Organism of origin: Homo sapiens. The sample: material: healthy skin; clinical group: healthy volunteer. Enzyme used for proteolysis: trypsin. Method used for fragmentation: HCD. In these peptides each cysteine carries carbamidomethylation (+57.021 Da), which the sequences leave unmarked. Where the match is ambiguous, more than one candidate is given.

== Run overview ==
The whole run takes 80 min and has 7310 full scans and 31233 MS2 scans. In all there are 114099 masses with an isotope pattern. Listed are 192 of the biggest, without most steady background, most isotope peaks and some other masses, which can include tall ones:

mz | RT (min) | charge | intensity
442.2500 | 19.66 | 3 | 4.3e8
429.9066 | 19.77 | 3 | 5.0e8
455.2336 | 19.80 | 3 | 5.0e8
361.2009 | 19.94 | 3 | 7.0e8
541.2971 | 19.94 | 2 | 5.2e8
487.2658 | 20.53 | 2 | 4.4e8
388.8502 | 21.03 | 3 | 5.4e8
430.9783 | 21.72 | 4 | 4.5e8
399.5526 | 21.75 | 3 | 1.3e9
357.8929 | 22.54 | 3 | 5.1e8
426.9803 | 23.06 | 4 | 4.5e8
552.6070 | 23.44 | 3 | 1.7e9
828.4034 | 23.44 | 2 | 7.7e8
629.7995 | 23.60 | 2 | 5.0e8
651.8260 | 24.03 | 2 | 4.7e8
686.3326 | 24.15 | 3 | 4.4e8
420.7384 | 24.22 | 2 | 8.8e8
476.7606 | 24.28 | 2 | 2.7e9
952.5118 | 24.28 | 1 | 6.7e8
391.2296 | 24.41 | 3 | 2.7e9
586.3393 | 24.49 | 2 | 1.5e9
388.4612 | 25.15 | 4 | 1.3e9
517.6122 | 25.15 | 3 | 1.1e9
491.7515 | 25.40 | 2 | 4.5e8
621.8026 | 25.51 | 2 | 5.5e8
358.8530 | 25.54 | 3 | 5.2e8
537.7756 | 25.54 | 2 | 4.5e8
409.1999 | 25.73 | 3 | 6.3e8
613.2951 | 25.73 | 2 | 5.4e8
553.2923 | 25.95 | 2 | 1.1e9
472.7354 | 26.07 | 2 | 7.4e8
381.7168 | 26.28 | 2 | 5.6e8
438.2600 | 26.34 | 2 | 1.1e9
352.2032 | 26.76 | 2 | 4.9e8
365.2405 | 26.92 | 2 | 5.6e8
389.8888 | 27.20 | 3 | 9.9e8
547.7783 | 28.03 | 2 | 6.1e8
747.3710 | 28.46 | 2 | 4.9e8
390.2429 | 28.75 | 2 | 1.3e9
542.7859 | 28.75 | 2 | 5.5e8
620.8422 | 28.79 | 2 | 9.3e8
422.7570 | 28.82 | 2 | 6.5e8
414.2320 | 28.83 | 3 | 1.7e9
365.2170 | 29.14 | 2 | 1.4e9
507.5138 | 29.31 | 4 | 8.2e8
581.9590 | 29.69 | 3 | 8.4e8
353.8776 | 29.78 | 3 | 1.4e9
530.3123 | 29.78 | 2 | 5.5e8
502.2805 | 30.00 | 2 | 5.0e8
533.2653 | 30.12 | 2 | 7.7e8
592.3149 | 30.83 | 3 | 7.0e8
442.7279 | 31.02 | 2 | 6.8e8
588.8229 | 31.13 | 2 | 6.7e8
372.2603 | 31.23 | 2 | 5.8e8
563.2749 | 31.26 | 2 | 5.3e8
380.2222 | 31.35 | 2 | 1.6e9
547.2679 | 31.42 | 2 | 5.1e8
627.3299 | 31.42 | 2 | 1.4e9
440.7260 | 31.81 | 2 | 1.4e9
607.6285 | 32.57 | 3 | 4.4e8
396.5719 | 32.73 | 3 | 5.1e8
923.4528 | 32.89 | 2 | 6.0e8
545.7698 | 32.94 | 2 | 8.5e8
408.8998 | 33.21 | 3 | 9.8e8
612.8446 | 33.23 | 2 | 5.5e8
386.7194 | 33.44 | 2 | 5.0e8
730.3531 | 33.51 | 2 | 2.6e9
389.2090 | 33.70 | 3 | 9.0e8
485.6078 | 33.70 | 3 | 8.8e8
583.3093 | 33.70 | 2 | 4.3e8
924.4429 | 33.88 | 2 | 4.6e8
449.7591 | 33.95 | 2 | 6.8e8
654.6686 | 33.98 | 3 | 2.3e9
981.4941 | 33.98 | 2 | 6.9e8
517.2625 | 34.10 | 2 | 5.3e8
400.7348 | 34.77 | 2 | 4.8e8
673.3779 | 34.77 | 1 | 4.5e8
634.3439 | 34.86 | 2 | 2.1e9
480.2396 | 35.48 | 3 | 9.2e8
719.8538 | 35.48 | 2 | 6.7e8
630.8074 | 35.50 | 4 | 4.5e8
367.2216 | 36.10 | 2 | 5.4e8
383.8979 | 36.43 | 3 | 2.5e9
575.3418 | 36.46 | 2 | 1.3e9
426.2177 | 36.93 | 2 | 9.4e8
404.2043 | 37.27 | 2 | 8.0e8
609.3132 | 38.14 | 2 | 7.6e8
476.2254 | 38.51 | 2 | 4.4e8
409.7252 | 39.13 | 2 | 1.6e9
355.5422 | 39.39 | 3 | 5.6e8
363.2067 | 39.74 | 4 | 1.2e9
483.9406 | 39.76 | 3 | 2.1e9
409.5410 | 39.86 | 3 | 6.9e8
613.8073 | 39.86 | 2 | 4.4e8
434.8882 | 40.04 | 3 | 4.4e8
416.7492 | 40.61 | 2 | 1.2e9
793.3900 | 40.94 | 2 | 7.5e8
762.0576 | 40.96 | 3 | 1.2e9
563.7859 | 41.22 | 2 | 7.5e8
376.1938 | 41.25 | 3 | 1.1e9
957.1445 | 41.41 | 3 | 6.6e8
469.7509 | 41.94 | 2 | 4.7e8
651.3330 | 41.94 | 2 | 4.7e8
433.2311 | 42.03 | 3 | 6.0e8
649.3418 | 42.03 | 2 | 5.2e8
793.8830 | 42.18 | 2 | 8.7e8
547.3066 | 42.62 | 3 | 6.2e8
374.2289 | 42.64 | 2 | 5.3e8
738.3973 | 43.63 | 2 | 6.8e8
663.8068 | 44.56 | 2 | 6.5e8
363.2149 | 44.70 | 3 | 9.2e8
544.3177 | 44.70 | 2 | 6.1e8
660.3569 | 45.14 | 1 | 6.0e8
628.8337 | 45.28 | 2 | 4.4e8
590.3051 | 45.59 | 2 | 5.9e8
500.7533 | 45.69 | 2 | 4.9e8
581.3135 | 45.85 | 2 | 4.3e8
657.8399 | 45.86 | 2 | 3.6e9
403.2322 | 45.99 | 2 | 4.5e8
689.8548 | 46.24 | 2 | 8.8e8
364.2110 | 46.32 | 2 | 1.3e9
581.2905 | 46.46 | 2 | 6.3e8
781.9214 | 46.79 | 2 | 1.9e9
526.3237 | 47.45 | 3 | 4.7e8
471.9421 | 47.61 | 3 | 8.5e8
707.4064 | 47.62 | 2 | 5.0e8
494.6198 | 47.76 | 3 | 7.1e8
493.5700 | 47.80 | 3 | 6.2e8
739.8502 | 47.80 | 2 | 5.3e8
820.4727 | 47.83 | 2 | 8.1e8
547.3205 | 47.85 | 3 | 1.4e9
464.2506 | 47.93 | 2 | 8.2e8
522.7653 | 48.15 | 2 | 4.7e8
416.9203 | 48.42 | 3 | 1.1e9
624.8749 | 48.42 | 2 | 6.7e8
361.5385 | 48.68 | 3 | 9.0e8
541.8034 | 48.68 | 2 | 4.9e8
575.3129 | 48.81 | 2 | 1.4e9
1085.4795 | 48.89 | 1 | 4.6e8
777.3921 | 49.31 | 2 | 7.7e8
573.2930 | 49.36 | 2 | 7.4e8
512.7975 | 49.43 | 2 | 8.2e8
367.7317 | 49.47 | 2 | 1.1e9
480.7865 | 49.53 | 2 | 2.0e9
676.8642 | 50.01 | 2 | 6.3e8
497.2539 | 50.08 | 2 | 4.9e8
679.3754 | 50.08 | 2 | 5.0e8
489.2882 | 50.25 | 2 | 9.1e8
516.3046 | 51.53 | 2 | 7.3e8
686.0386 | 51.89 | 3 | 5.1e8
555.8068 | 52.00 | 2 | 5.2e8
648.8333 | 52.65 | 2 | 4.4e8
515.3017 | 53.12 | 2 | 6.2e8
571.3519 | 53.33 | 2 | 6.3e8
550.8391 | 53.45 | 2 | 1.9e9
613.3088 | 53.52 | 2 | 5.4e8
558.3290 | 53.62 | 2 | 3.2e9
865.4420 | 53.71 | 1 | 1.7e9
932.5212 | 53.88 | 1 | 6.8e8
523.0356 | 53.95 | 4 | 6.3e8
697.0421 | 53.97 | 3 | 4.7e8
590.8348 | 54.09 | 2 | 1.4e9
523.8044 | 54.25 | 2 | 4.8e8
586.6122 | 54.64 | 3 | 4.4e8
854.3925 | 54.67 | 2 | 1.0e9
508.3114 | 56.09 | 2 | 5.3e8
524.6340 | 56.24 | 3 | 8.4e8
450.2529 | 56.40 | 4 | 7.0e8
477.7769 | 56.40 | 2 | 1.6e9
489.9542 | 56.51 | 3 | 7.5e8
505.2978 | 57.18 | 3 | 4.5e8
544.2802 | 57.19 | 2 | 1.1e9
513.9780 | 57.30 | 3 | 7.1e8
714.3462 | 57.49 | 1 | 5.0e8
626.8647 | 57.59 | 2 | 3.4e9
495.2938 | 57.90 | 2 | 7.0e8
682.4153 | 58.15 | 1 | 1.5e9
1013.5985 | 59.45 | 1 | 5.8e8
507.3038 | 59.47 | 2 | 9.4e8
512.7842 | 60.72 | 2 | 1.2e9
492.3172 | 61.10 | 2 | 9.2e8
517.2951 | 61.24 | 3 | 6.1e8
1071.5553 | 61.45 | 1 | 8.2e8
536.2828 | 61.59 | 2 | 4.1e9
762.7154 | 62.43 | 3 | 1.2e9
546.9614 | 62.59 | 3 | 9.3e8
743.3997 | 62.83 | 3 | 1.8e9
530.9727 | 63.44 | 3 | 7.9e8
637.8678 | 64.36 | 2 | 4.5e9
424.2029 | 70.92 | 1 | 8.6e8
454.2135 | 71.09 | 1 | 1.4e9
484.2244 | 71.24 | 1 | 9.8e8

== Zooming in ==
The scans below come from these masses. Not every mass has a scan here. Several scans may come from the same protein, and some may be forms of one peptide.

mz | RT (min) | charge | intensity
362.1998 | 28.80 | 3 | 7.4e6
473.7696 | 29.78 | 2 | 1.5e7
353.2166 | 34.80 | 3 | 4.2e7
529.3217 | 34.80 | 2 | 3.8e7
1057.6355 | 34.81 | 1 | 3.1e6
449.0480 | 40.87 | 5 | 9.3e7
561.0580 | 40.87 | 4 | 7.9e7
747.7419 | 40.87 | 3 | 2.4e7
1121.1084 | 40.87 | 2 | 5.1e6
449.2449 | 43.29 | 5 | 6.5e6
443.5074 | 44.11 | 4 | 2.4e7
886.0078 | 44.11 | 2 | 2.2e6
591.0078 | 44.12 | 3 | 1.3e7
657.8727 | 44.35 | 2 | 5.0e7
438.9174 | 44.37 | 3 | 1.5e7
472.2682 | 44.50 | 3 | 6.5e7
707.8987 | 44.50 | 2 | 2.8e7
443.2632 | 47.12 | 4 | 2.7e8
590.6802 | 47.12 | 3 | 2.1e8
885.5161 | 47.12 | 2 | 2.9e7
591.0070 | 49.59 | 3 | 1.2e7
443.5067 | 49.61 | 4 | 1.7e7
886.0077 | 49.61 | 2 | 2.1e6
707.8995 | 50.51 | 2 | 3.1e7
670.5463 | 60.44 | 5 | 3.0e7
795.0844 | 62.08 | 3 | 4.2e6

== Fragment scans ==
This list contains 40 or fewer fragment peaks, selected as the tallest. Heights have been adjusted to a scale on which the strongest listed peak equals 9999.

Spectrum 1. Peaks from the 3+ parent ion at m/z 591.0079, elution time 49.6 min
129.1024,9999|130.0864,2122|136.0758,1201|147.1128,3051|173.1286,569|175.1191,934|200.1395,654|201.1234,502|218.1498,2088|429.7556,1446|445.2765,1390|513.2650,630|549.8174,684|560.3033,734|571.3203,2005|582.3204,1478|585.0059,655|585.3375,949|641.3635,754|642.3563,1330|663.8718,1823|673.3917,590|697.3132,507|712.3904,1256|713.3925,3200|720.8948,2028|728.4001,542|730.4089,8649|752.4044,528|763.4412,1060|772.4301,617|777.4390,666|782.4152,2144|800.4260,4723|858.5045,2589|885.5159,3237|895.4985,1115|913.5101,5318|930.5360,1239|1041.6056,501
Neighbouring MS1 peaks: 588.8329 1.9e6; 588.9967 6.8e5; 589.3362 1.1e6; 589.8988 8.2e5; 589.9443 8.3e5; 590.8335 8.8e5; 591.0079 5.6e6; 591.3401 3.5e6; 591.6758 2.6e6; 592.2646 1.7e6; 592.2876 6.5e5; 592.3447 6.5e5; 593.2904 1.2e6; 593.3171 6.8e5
Best match: ISRVDAASLKGLN[Deamidated]NLAK, 0.98
Matched peaks: 147.1128 = y1, 218.1498 = y2, 445.2765 = y4, 560.3033 = y5, 673.3917 = y6, 730.4089 = y7, 858.5045 = y8, 429.7556 = y8²⁺, 201.1234 = b2, 571.3203 = b5, 642.3563 = b6, 713.3925 = b7, 800.4260 = b8, 913.5101 = b9, 1041.6056 = b10, 549.8174 = b11²⁺, 663.8718 = b13²⁺, 720.8948 = b14²⁺, 777.4390 = b15²⁺, 129.1024 = y1-H2O, 130.0864 = y1-NH3, 200.1395 = y2-H2O, 782.4152 = b8-H2O, 895.4985 = b9-H2O, 173.1286 = a2, 772.4301 = a8, 885.5159 = a9, 585.0059 = precursor-H2O³⁺, 585.3375 = precursor-NH3³⁺

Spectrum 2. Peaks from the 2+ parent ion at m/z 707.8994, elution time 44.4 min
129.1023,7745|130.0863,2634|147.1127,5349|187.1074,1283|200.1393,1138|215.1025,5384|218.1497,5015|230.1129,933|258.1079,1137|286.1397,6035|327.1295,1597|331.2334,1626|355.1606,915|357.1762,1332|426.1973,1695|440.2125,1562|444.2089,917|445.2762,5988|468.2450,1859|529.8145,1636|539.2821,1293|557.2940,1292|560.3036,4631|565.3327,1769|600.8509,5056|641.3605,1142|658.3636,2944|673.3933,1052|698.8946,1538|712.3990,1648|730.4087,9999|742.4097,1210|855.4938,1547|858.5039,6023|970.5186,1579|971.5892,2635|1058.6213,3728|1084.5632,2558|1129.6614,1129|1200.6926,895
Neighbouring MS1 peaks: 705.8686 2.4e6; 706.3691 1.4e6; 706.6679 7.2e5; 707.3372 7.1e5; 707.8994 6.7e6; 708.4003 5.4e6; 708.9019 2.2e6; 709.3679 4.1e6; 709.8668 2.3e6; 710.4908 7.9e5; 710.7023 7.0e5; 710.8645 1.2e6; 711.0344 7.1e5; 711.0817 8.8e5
Against scan 1, the neutral mass is about 356.22 Da lighter. Shared peaks include scan 1's y1, y2, y4, y5, y6, y7 and y8. Moved by the same mass: scan 1's b5 to 215.1025 (b2 here), b6 to 286.1397 (b3 here), b7 to 357.1762 (b4 here), b8 to 444.2089 (b5 here), b9 to 557.2940 (b6 here).
Best match: VDAASLKGLN[Deamidated]NLAK, 0.98
Matched peaks: 147.1127 = y1, 218.1497 = y2, 331.2334 = y3, 445.2762 = y4, 560.3036 = y5, 673.3933 = y6, 730.4087 = y7, 858.5039 = y8, 971.5892 = y9, 1058.6213 = y10, 529.8145 = y10²⁺, 1129.6614 = y11, 565.3327 = y11²⁺, 1200.6926 = y12, 600.8509 = y12²⁺, 658.3636 = y13²⁺, 215.1025 = b2, 286.1397 = b3, 357.1762 = b4, 444.2089 = b5, 557.2940 = b6, 742.4097 = b8, 855.4938 = b9, 970.5186 = b10, 1084.5632 = b11, 129.1023 = y1-H2O, 130.0863 = y1-NH3, 200.1393 = y2-H2O, 426.1973 = b5-H2O, 539.2821 = b6-H2O, 187.1074 = a2, 698.8946 = precursor-H2O²⁺, 230.1129 = int AAS, 258.1079 = int DAA

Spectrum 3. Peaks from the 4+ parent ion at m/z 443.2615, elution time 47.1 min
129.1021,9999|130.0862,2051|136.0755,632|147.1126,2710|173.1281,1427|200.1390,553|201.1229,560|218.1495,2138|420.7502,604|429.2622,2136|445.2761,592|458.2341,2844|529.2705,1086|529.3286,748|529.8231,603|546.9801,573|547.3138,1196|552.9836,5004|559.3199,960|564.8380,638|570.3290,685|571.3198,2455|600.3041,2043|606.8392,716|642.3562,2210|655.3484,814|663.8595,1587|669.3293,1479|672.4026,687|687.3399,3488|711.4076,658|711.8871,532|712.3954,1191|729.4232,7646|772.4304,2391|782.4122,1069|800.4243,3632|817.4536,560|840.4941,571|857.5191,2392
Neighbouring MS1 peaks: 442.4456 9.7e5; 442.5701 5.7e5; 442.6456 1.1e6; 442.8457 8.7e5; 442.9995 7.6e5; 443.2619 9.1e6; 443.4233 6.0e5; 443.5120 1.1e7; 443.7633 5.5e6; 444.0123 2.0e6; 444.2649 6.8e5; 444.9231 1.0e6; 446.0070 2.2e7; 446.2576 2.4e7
Against scan 1, this peptide measures about 0.98 Da lighter. Shared peaks include scan 1's b2, b5, b6, b8, y1, y2 and y4. Shifted by that mass, divided by the ion's charge: scan 1's y5 to 559.3199, y6 to 672.4026, y7 to 729.4232, y8 to 857.5191, y8²⁺ to 429.2622.
Best match: ISRVDAASLKGLNNLAK, 0.99
Matched peaks: 147.1126 = y1, 218.1495 = y2, 445.2761 = y4, 559.3199 = y5, 672.4026 = y6, 729.4232 = y7, 857.5191 = y8, 429.2622 = y8²⁺, 564.8380 = y11²⁺, 552.9836 = y16³⁺, 201.1229 = b2, 571.3198 = b5, 642.3562 = b6, 800.4243 = b8, 129.1021 = y1-H2O, 130.0862 = y1-NH3, 200.1390 = y2-H2O, 712.3954 = y7-NH3, 840.4941 = y8-NH3, 420.7502 = y8-NH3²⁺, 782.4122 = b8-H2O, 711.8871 = b14-NH3²⁺, 173.1281 = a2, 772.4304 = a8, 458.2341 = int SRVD

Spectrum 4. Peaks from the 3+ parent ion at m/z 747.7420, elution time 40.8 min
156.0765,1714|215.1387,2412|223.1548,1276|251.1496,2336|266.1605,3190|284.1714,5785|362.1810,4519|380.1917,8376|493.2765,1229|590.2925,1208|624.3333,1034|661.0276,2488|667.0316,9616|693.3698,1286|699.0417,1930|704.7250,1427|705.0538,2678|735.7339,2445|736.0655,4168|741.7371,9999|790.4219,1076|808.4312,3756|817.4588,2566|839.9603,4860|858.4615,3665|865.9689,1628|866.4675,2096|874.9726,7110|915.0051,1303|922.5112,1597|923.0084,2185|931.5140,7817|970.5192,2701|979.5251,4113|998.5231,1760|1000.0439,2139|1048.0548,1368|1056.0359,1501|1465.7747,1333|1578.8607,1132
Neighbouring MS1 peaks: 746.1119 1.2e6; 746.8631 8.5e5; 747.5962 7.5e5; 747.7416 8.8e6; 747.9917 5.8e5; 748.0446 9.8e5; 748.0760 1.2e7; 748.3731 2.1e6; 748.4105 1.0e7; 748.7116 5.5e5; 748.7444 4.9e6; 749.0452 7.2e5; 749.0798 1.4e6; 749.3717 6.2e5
Best match: ELHLDNNKLTRVPGGLAEHK, 0.90
Matched peaks: 284.1714 = y2, 808.4312 = y8, 817.4588 = y15²⁺, 874.9726 = y16²⁺, 931.5140 = y17²⁺, 1000.0439 = y18²⁺, 667.0316 = y18³⁺, 704.7250 = y19³⁺, 380.1917 = b3, 493.2765 = b4, 915.0051 = b17²⁺, 979.5251 = b18²⁺, 1048.0548 = b19²⁺, 266.1605 = y2-H2O, 693.3698 = y7-H2O, 790.4219 = y8-H2O, 865.9689 = y16-H2O²⁺, 866.4675 = y16-NH3²⁺, 922.5112 = y17-H2O²⁺, 923.0084 = y17-NH3²⁺, 362.1810 = b3-H2O, 590.2925 = b5-H2O, 970.5192 = b18-H2O²⁺, 215.1387 = a2, 741.7371 = precursor-H2O³⁺, 223.1548 = int LH-CO, 251.1496 = int LH, 705.0538 = y19³⁺ isotope

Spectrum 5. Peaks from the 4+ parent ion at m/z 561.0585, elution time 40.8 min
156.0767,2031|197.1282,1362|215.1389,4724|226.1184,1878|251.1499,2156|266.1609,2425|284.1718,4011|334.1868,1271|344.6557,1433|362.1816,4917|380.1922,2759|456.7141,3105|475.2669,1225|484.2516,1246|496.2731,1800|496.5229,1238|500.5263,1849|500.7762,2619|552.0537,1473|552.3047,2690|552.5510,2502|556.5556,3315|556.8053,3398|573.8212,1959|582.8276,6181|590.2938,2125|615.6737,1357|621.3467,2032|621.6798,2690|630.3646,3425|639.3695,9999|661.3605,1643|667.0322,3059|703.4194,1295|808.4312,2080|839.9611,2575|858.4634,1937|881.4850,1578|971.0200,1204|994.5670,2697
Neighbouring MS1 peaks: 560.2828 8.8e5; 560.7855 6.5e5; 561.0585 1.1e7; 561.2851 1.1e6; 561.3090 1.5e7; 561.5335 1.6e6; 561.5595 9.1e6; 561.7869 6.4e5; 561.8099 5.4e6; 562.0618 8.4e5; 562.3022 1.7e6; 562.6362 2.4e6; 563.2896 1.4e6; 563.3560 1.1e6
The same neutral mass as scan 4, at another charge and at about the same time. Recurring here: scan 4's b3, y2, y8 and y18³⁺.
Best match: ELHLDNNKLTRVPGGLAEHK, 0.90
Matched peaks: 284.1718 = y2, 484.2516 = y4, 808.4312 = y8, 582.8276 = y11²⁺, 639.3695 = y12²⁺, 703.4194 = y13²⁺, 621.3467 = y17³⁺, 667.0322 = y18³⁺, 500.5263 = y18⁴⁺, 380.1922 = b3, 266.1609 = y2-H2O, 573.8212 = y11-H2O²⁺, 630.3646 = y12-H2O²⁺, 362.1816 = b3-H2O, 475.2669 = b4-H2O, 590.2938 = b5-H2O, 971.0200 = b18-NH3²⁺, 215.1389 = a2, 556.5556 = precursor-H2O⁴⁺, 556.8053 = precursor-NH3⁴⁺, 197.1282 = int VP, 251.1499 = int LH, 500.7762 = y18⁴⁺ isotope, 621.6798 = y17³⁺ isotope

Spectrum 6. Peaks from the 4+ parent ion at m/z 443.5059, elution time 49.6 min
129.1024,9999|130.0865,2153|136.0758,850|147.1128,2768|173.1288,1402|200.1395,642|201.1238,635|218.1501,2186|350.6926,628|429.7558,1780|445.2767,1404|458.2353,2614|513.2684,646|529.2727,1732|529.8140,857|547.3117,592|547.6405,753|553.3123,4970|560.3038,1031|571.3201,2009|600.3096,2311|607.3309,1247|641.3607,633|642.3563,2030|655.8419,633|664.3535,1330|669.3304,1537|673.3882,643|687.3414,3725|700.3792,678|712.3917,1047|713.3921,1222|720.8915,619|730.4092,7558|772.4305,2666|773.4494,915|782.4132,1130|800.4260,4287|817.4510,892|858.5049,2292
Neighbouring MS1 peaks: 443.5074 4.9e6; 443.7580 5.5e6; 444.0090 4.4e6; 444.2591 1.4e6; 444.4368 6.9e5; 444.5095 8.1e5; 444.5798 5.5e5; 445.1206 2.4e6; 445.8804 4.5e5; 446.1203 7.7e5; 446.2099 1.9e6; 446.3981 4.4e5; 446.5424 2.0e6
Same neutral mass as scan 1, in a different charge state and at about the same time. The peaks in common include that scan's y1, y2, y4, y5, y6, y7, y8 and y8²⁺.
Best match: ISRVDAASLKGLN[Deamidated]NLAK, 0.95
Matched peaks: 147.1128 = y1, 218.1501 = y2, 445.2767 = y4, 560.3038 = y5, 673.3882 = y6, 730.4092 = y7, 858.5049 = y8, 429.7558 = y8²⁺, 529.8140 = y10²⁺, 553.3123 = y16³⁺, 201.1238 = b2, 571.3201 = b5, 642.3563 = b6, 713.3921 = b7, 800.4260 = b8, 720.8915 = b14²⁺, 129.1024 = y1-H2O, 130.0865 = y1-NH3, 200.1395 = y2-H2O, 782.4132 = b8-H2O, 173.1288 = a2, 772.4305 = a8, 458.2353 = int SRVD

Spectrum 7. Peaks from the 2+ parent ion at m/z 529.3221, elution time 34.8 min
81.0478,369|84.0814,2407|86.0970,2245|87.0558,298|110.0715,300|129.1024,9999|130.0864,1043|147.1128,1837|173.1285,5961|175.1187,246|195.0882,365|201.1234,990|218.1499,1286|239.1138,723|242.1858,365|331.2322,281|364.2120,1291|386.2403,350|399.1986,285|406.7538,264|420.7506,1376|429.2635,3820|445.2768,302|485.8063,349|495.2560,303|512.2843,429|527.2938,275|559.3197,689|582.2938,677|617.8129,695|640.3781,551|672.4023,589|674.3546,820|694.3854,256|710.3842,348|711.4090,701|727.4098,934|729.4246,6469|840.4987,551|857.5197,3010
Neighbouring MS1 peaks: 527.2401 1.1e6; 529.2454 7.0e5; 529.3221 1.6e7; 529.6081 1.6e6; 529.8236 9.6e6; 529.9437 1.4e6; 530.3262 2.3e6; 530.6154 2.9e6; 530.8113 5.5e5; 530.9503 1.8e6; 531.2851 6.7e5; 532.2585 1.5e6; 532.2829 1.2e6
Against scan 3, this peptide measures about 712.39 Da lighter. Shared peaks include that scan's y1, y2, y4, y5, y6, y7, y8 and y8²⁺.
Best match: SLKGLNNLAK, 0.99
Matched peaks: 147.1128 = y1, 218.1499 = y2, 331.2322 = y3, 445.2768 = y4, 559.3197 = y5, 672.4023 = y6, 729.4246 = y7, 857.5197 = y8, 429.2635 = y8²⁺, 485.8063 = y9²⁺, 201.1234 = b2, 386.2403 = b4, 727.4098 = b7, 364.2120 = b7²⁺, 840.4987 = b8, 420.7506 = b8²⁺, 129.1024 = y1-H2O, 130.0864 = y1-NH3, 710.3842 = b7-NH3, 173.1285 = a2, 242.1858 = int LK, 399.1986 = int GLNN, 84.0814 = imm K-NH3, 86.0970 = imm L/I, 87.0558 = imm N

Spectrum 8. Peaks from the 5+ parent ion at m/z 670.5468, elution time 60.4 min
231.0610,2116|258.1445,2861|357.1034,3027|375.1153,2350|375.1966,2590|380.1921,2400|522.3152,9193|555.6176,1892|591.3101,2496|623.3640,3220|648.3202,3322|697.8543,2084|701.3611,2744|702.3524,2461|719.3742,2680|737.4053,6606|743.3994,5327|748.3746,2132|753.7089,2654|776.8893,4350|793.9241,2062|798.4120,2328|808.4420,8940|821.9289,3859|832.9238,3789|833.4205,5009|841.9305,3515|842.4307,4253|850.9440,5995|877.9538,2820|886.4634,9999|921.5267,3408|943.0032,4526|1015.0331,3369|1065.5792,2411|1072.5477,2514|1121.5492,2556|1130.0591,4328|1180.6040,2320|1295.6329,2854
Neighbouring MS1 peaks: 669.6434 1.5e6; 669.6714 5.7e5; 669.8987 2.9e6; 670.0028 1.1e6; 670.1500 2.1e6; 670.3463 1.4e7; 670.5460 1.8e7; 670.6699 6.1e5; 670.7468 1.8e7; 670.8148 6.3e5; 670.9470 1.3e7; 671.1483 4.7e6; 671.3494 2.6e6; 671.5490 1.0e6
Best match: LGLSFNSISAVDN[Deamidated]GSLANTPHLRELHLDNNK isolated at M+1, 0.90
Matched peaks: 375.1966 = y3, 743.3994 = y12²⁺, 793.9241 = y13²⁺, 850.9440 = y14²⁺, 886.4634 = y15²⁺, 591.3101 = y15³⁺, 943.0032 = y16²⁺, 1015.0331 = y18²⁺, 1072.5477 = y19²⁺, 1130.0591 = y20²⁺, 753.7089 = y20³⁺, 719.3742 = b7, 842.4307 = y14-NH3²⁺, 877.9538 = y15-NH3²⁺, 701.3611 = b7-H2O, 702.3524 = b7-NH3, 231.0610 = int DN[Deamidated], 258.1445 = int GLS, 375.1153 = int DN[Deamidated]GS, 380.1921 = int ELH

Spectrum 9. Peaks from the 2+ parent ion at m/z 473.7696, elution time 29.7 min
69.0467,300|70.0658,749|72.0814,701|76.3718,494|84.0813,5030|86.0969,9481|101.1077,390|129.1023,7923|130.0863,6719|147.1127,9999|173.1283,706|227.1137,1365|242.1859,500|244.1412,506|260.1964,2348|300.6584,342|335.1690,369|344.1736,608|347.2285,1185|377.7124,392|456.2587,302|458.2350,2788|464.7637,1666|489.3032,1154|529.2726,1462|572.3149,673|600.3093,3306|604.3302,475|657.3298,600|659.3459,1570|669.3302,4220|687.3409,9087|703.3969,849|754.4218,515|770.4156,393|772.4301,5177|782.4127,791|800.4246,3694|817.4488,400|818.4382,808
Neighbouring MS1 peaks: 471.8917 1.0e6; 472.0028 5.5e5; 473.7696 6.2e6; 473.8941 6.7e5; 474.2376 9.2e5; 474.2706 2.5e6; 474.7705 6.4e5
Best match: SRVDAASLK, 0.99
Matched peaks: 147.1127 = y1, 260.1964 = y2, 347.2285 = y3, 489.3032 = y5, 604.3302 = y6, 703.3969 = y7, 244.1412 = b2, 458.2350 = b4, 529.2726 = b5, 600.3093 = b6, 300.6584 = b6²⁺, 687.3409 = b7, 344.1736 = b7²⁺, 800.4246 = b8, 129.1023 = y1-H2O, 130.0863 = y1-NH3, 242.1859 = y2-H2O, 227.1137 = b2-NH3, 669.3302 = b7-H2O, 335.1690 = b7-H2O²⁺, 782.4127 = b8-H2O, 572.3149 = a6, 659.3459 = a7, 772.4301 = a8, 464.7637 = precursor-H2O²⁺, 72.0814 = imm V, 84.0813 = imm K-NH3, 86.0969 = imm L/I, 101.1077 = imm K

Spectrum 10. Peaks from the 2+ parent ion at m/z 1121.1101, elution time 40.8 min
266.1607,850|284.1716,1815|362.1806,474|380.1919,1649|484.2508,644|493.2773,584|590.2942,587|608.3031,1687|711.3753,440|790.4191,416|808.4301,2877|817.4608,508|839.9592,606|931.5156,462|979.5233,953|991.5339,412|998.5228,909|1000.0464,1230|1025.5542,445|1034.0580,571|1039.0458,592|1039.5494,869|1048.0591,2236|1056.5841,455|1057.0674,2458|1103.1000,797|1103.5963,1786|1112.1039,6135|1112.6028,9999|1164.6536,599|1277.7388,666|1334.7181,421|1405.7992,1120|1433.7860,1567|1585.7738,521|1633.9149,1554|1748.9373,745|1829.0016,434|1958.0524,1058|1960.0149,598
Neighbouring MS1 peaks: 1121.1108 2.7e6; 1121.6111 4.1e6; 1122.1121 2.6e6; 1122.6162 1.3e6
Same neutral mass as scan 5, in a different charge state and at about the same time. Recurring here: scan 5's b3, y2, y4 and y8.
Best match: ELHLDNNKLTRVPGGLAEHK, 0.99
Matched peaks: 284.1716 = y2, 484.2508 = y4, 711.3753 = y7, 808.4301 = y8, 1164.6536 = y11, 1277.7388 = y12, 1633.9149 = y15, 817.4608 = y15²⁺, 1748.9373 = y16, 931.5156 = y17²⁺, 1000.0464 = y18²⁺, 1056.5841 = y19²⁺, 380.1919 = b3, 493.2773 = b4, 608.3031 = b5, 1334.7181 = b11, 1433.7860 = b12, 1829.0016 = b17, 1958.0524 = b18, 979.5233 = b18²⁺, 1048.0591 = b19²⁺, 266.1607 = y2-H2O, 790.4191 = y8-H2O, 991.5339 = y18-NH3²⁺, 362.1806 = b3-H2O, 590.2942 = b5-H2O, 1039.0458 = b19-H2O²⁺, 1039.5494 = b19-NH3²⁺, 1405.7992 = a12, 1112.1039 = precursor-H2O²⁺, 1112.6028 = precursor-NH3²⁺

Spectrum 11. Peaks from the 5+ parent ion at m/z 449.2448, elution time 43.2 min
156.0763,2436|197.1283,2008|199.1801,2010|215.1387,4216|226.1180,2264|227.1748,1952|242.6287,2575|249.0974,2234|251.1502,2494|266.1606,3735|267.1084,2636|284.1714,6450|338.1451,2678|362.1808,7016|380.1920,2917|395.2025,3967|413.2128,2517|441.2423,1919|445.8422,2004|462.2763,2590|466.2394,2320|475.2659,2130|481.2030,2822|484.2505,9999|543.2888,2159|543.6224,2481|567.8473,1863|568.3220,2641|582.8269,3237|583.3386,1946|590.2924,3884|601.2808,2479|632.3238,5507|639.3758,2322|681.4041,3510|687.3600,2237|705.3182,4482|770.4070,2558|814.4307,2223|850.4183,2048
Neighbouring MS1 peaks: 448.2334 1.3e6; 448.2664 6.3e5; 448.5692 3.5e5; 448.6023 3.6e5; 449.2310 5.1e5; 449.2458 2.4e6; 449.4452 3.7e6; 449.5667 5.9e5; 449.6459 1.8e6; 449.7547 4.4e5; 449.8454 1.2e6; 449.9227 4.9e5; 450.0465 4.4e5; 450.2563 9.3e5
Relative to scan 10, this peptide measures about 0.98 Da heavier. Recurring here: that scan's b3, y2 and y4.
Best match: ELHLDN[Deamidated]NKLTRVPGGLAEHK, 0.60; or ELHLDNN[Deamidated]KLTRVPGGLAEHK, 0.25
The doubt is over which residue is modified.
Matched peaks, assuming the first: 284.1714 = y2, 413.2128 = y3, 484.2505 = y4, 242.6287 = y4²⁺, 582.8269 = y11²⁺, 380.1920 = b3, 266.1606 = y2-H2O, 395.2025 = y3-H2O, 466.2394 = y4-H2O, 362.1808 = b3-H2O, 475.2659 = b4-H2O, 705.3182 = b6-H2O, 814.4307 = b15-H2O²⁺, 215.1387 = a2, 445.8422 = precursor-NH3⁵⁺, 197.1283 = int VP, 249.0974 = int EH-H2O, 251.1502 = int LH, 267.1084 = int EH, 338.1451 = int AEH, 481.2030 = int HLDN[Deamidated]

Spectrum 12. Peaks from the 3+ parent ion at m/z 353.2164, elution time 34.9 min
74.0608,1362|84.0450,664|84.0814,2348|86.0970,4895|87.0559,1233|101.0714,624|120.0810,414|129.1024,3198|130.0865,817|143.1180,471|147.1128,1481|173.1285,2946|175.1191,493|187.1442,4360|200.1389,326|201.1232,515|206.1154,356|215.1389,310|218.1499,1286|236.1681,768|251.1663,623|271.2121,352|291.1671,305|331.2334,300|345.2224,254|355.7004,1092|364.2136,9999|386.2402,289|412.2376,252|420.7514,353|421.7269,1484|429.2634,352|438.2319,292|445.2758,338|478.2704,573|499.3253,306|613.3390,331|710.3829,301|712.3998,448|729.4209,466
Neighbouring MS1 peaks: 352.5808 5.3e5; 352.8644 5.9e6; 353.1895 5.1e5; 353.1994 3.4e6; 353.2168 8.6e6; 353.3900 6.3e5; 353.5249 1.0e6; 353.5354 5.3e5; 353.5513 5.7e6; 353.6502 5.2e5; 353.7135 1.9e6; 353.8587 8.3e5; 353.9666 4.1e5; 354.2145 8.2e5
Same neutral mass as scan 7, at another charge and at about the same time. Shared peaks include that scan's b7²⁺, b8²⁺, y1, y2, y3, y4, y7 and y8²⁺.
Best match: SLKGLNNLAK, 0.99
Matched peaks: 147.1128 = y1, 74.0608 = y1²⁺, 218.1499 = y2, 331.2334 = y3, 445.2758 = y4, 729.4209 = y7, 429.2634 = y8²⁺, 201.1232 = b2, 386.2402 = b4, 499.3253 = b5, 364.2136 = b7²⁺, 420.7514 = b8²⁺, 129.1024 = y1-H2O, 130.0865 = y1-NH3, 200.1389 = y2-H2O, 712.3998 = y7-NH3, 710.3829 = b7-NH3, 355.7004 = b7-NH3²⁺, 412.2376 = b8-NH3²⁺, 173.1285 = a2, 84.0814 = imm K-NH3, 86.0970 = imm L/I, 87.0559 = imm N

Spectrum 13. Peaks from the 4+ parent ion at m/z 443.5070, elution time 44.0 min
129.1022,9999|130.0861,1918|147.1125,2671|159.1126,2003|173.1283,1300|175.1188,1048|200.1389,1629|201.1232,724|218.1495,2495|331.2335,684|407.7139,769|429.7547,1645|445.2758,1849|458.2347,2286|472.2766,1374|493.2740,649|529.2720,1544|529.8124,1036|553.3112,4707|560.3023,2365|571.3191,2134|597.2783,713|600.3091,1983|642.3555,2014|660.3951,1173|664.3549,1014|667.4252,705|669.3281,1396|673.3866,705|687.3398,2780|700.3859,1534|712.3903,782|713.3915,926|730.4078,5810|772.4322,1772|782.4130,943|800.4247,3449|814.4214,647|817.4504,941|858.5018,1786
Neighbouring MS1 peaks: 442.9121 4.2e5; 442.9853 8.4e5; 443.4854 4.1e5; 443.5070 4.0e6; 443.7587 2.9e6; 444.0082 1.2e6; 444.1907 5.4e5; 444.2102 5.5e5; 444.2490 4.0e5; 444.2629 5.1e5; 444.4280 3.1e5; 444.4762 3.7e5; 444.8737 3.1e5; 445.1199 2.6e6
Same neutral mass as scan 1, at another charge, but 6 min earlier. The peaks in common include that scan's y1, y2, y4, y5, y6, y7, y8 and y8²⁺.
Best match: ISRVDAASLKGLN[Deamidated]NLAK, 0.90; or ISRVDAASLKGLNN[Deamidated]LAK, 0.05
The doubt is over which residue is modified.
Matched peaks, assuming the first: 147.1125 = y1, 218.1495 = y2, 331.2335 = y3, 445.2758 = y4, 560.3023 = y5, 673.3866 = y6, 730.4078 = y7, 858.5018 = y8, 429.7547 = y8²⁺, 529.8124 = y10²⁺, 553.3112 = y16³⁺, 201.1232 = b2, 571.3191 = b5, 642.3555 = b6, 713.3915 = b7, 800.4247 = b8, 129.1022 = y1-H2O, 130.0861 = y1-NH3, 200.1389 = y2-H2O, 782.4130 = b8-H2O, 173.1283 = a2, 772.4322 = a8, 458.2347 = int SRVD

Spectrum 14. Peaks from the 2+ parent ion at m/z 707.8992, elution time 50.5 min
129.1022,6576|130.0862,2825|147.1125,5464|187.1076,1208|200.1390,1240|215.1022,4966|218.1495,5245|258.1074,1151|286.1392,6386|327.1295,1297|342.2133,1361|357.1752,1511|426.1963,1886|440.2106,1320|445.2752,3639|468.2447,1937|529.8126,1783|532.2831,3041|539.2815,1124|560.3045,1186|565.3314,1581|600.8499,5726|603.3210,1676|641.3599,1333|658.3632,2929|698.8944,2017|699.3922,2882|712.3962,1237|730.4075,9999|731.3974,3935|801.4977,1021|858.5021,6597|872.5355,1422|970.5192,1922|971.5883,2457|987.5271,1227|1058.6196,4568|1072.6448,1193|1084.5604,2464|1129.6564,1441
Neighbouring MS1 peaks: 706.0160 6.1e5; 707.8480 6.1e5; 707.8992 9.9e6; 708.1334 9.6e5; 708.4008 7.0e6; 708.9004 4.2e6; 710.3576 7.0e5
The same precursor as scan 2, but 6 min later. Recurring here: that scan's y8, y9, y10, y10²⁺, y11, y11²⁺, y12²⁺ and y13²⁺.
Best match: VDAASLKGLN[Deamidated]NLAK, 0.99
Matched peaks: 147.1125 = y1, 218.1495 = y2, 445.2752 = y4, 560.3045 = y5, 730.4075 = y7, 858.5021 = y8, 971.5883 = y9, 1058.6196 = y10, 529.8126 = y10²⁺, 1129.6564 = y11, 565.3314 = y11²⁺, 600.8499 = y12²⁺, 658.3632 = y13²⁺, 215.1022 = b2, 286.1392 = b3, 357.1752 = b4, 970.5192 = b10, 1084.5604 = b11, 129.1022 = y1-H2O, 130.0862 = y1-NH3, 200.1390 = y2-H2O, 426.1963 = b5-H2O, 539.2815 = b6-H2O, 187.1076 = a2, 698.8944 = precursor-H2O²⁺, 258.1074 = int DAA, 699.3922 = precursor-H2O²⁺ isotope

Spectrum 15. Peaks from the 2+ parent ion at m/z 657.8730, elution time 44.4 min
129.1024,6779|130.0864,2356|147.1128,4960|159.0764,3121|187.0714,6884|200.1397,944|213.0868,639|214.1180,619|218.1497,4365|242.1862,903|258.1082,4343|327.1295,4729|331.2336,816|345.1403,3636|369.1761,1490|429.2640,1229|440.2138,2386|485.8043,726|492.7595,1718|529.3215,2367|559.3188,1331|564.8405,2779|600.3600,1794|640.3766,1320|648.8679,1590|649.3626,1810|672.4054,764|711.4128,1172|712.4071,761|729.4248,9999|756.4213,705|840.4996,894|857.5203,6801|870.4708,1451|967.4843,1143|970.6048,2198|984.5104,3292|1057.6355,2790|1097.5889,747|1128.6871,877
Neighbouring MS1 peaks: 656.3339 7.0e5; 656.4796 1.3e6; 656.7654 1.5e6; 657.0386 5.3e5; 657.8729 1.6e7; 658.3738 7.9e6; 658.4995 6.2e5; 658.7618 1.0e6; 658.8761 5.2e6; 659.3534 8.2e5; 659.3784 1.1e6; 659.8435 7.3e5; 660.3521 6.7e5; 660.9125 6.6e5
Compared with scan 7, this peptide measures about 257.10 Da heavier. Recurring here: scan 7's y2, y3, y5, y6, y7, y8, y8²⁺ and y9²⁺. Shifted by that mass, divided by the ion's charge: scan 7's b7 to 984.5104 (b10 here), b7²⁺ to 492.7595 (b10²⁺ here), b8 to 1097.5889 (b11 here).
Best match: DAASLKGLNNLAK, 0.99
Matched peaks: 147.1128 = y1, 218.1497 = y2, 331.2336 = y3, 559.3188 = y5, 672.4054 = y6, 729.4248 = y7, 857.5203 = y8, 429.2640 = y8²⁺, 970.6048 = y9, 485.8043 = y9²⁺, 1057.6355 = y10, 529.3215 = y10²⁺, 564.8405 = y11²⁺, 600.3600 = y12²⁺, 187.0714 = b2, 258.1082 = b3, 345.1403 = b4, 756.4213 = b8, 870.4708 = b9, 984.5104 = b10, 492.7595 = b10²⁺, 1097.5889 = b11, 129.1024 = y1-H2O, 130.0864 = y1-NH3, 200.1397 = y2-H2O, 840.4996 = y8-NH3, 327.1295 = b4-H2O, 440.2138 = b5-H2O, 967.4843 = b10-NH3, 159.0764 = a2, 648.8679 = precursor-H2O²⁺, 649.3626 = precursor-NH3²⁺, 242.1862 = int LK

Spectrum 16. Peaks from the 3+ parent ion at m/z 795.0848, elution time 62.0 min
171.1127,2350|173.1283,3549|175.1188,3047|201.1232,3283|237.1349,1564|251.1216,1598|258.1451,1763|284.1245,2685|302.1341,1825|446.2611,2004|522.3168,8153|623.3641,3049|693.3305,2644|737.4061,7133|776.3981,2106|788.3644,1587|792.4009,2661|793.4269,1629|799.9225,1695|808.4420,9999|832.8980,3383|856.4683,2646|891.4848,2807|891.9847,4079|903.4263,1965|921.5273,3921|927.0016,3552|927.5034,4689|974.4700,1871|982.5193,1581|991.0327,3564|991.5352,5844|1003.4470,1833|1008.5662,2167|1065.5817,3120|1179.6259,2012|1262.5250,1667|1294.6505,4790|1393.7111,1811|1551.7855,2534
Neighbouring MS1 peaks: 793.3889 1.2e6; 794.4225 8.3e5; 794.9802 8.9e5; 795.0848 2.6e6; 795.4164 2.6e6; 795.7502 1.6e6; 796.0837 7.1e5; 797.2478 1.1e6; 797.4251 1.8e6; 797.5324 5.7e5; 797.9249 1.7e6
Best match: LGLSFNSISAVDNGSLANTPHLR, 0.99
Matched peaks: 175.1188 = y1, 522.3168 = y4, 623.3641 = y5, 737.4061 = y6, 808.4420 = y7, 921.5273 = y8, 1008.5662 = y9, 1065.5817 = y10, 1179.6259 = y11, 1294.6505 = y12, 1393.7111 = y13, 1551.7855 = y15, 776.3981 = y15²⁺, 171.1127 = b2, 991.5352 = y9-NH3, 173.1283 = int LS-CO, 201.1232 = int LS, 258.1451 = int GLS

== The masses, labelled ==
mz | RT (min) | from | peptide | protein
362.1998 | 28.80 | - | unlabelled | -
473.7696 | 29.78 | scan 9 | SRVDAASLK | DCN
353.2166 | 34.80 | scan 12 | SLKGLNNLAK | DCN
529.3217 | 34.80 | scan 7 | SLKGLNNLAK | DCN
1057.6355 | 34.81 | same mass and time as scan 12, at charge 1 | SLKGLNNLAK | DCN
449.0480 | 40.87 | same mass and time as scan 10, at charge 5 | ELHLDNNKLTRVPGGLAEHK | DCN
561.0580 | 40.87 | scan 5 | ELHLDNNKLTRVPGGLAEHK | DCN
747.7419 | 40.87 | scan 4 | ELHLDNNKLTRVPGGLAEHK | DCN
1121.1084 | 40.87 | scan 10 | ELHLDNNKLTRVPGGLAEHK | DCN
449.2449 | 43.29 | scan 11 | ELHLDN[Deamidated]NKLTRVPGGLAEHK (site uncertain) | DCN
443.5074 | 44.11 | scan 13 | ISRVDAASLKGLN[Deamidated]NLAK (site uncertain) | DCN
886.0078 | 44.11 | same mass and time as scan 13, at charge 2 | ISRVDAASLKGLN[Deamidated]NLAK (site uncertain) | DCN
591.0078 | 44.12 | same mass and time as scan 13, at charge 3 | ISRVDAASLKGLN[Deamidated]NLAK (site uncertain) | DCN
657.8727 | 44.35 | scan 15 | DAASLKGLNNLAK | DCN
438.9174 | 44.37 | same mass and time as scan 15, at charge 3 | DAASLKGLNNLAK | DCN
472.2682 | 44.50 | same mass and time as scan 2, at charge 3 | VDAASLKGLN[Deamidated]NLAK | DCN
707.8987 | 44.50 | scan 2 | VDAASLKGLN[Deamidated]NLAK | DCN
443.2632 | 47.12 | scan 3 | ISRVDAASLKGLNNLAK | DCN
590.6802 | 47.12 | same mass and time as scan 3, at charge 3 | ISRVDAASLKGLNNLAK | DCN
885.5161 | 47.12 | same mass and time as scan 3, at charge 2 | ISRVDAASLKGLNNLAK | DCN
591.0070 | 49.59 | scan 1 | ISRVDAASLKGLN[Deamidated]NLAK | DCN
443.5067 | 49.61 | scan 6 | ISRVDAASLKGLN[Deamidated]NLAK | DCN
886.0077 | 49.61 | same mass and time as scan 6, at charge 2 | ISRVDAASLKGLN[Deamidated]NLAK | DCN
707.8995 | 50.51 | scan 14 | VDAASLKGLN[Deamidated]NLAK | DCN
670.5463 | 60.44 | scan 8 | LGLSFNSISAVDN[Deamidated]GSLANTPHLRELHLDNNK isolated at M+1 | DCN
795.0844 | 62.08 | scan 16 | LGLSFNSISAVDNGSLANTPHLR | DCN

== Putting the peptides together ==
- Scans 1, 2, 3, 4, 5, 6, 7, 8, 9, 10, 11, 12, 13, 14, 15 and 16: 8 peptides of Decorin (DCN, P07585). These scans cover residues 233-292 of its 359 residues.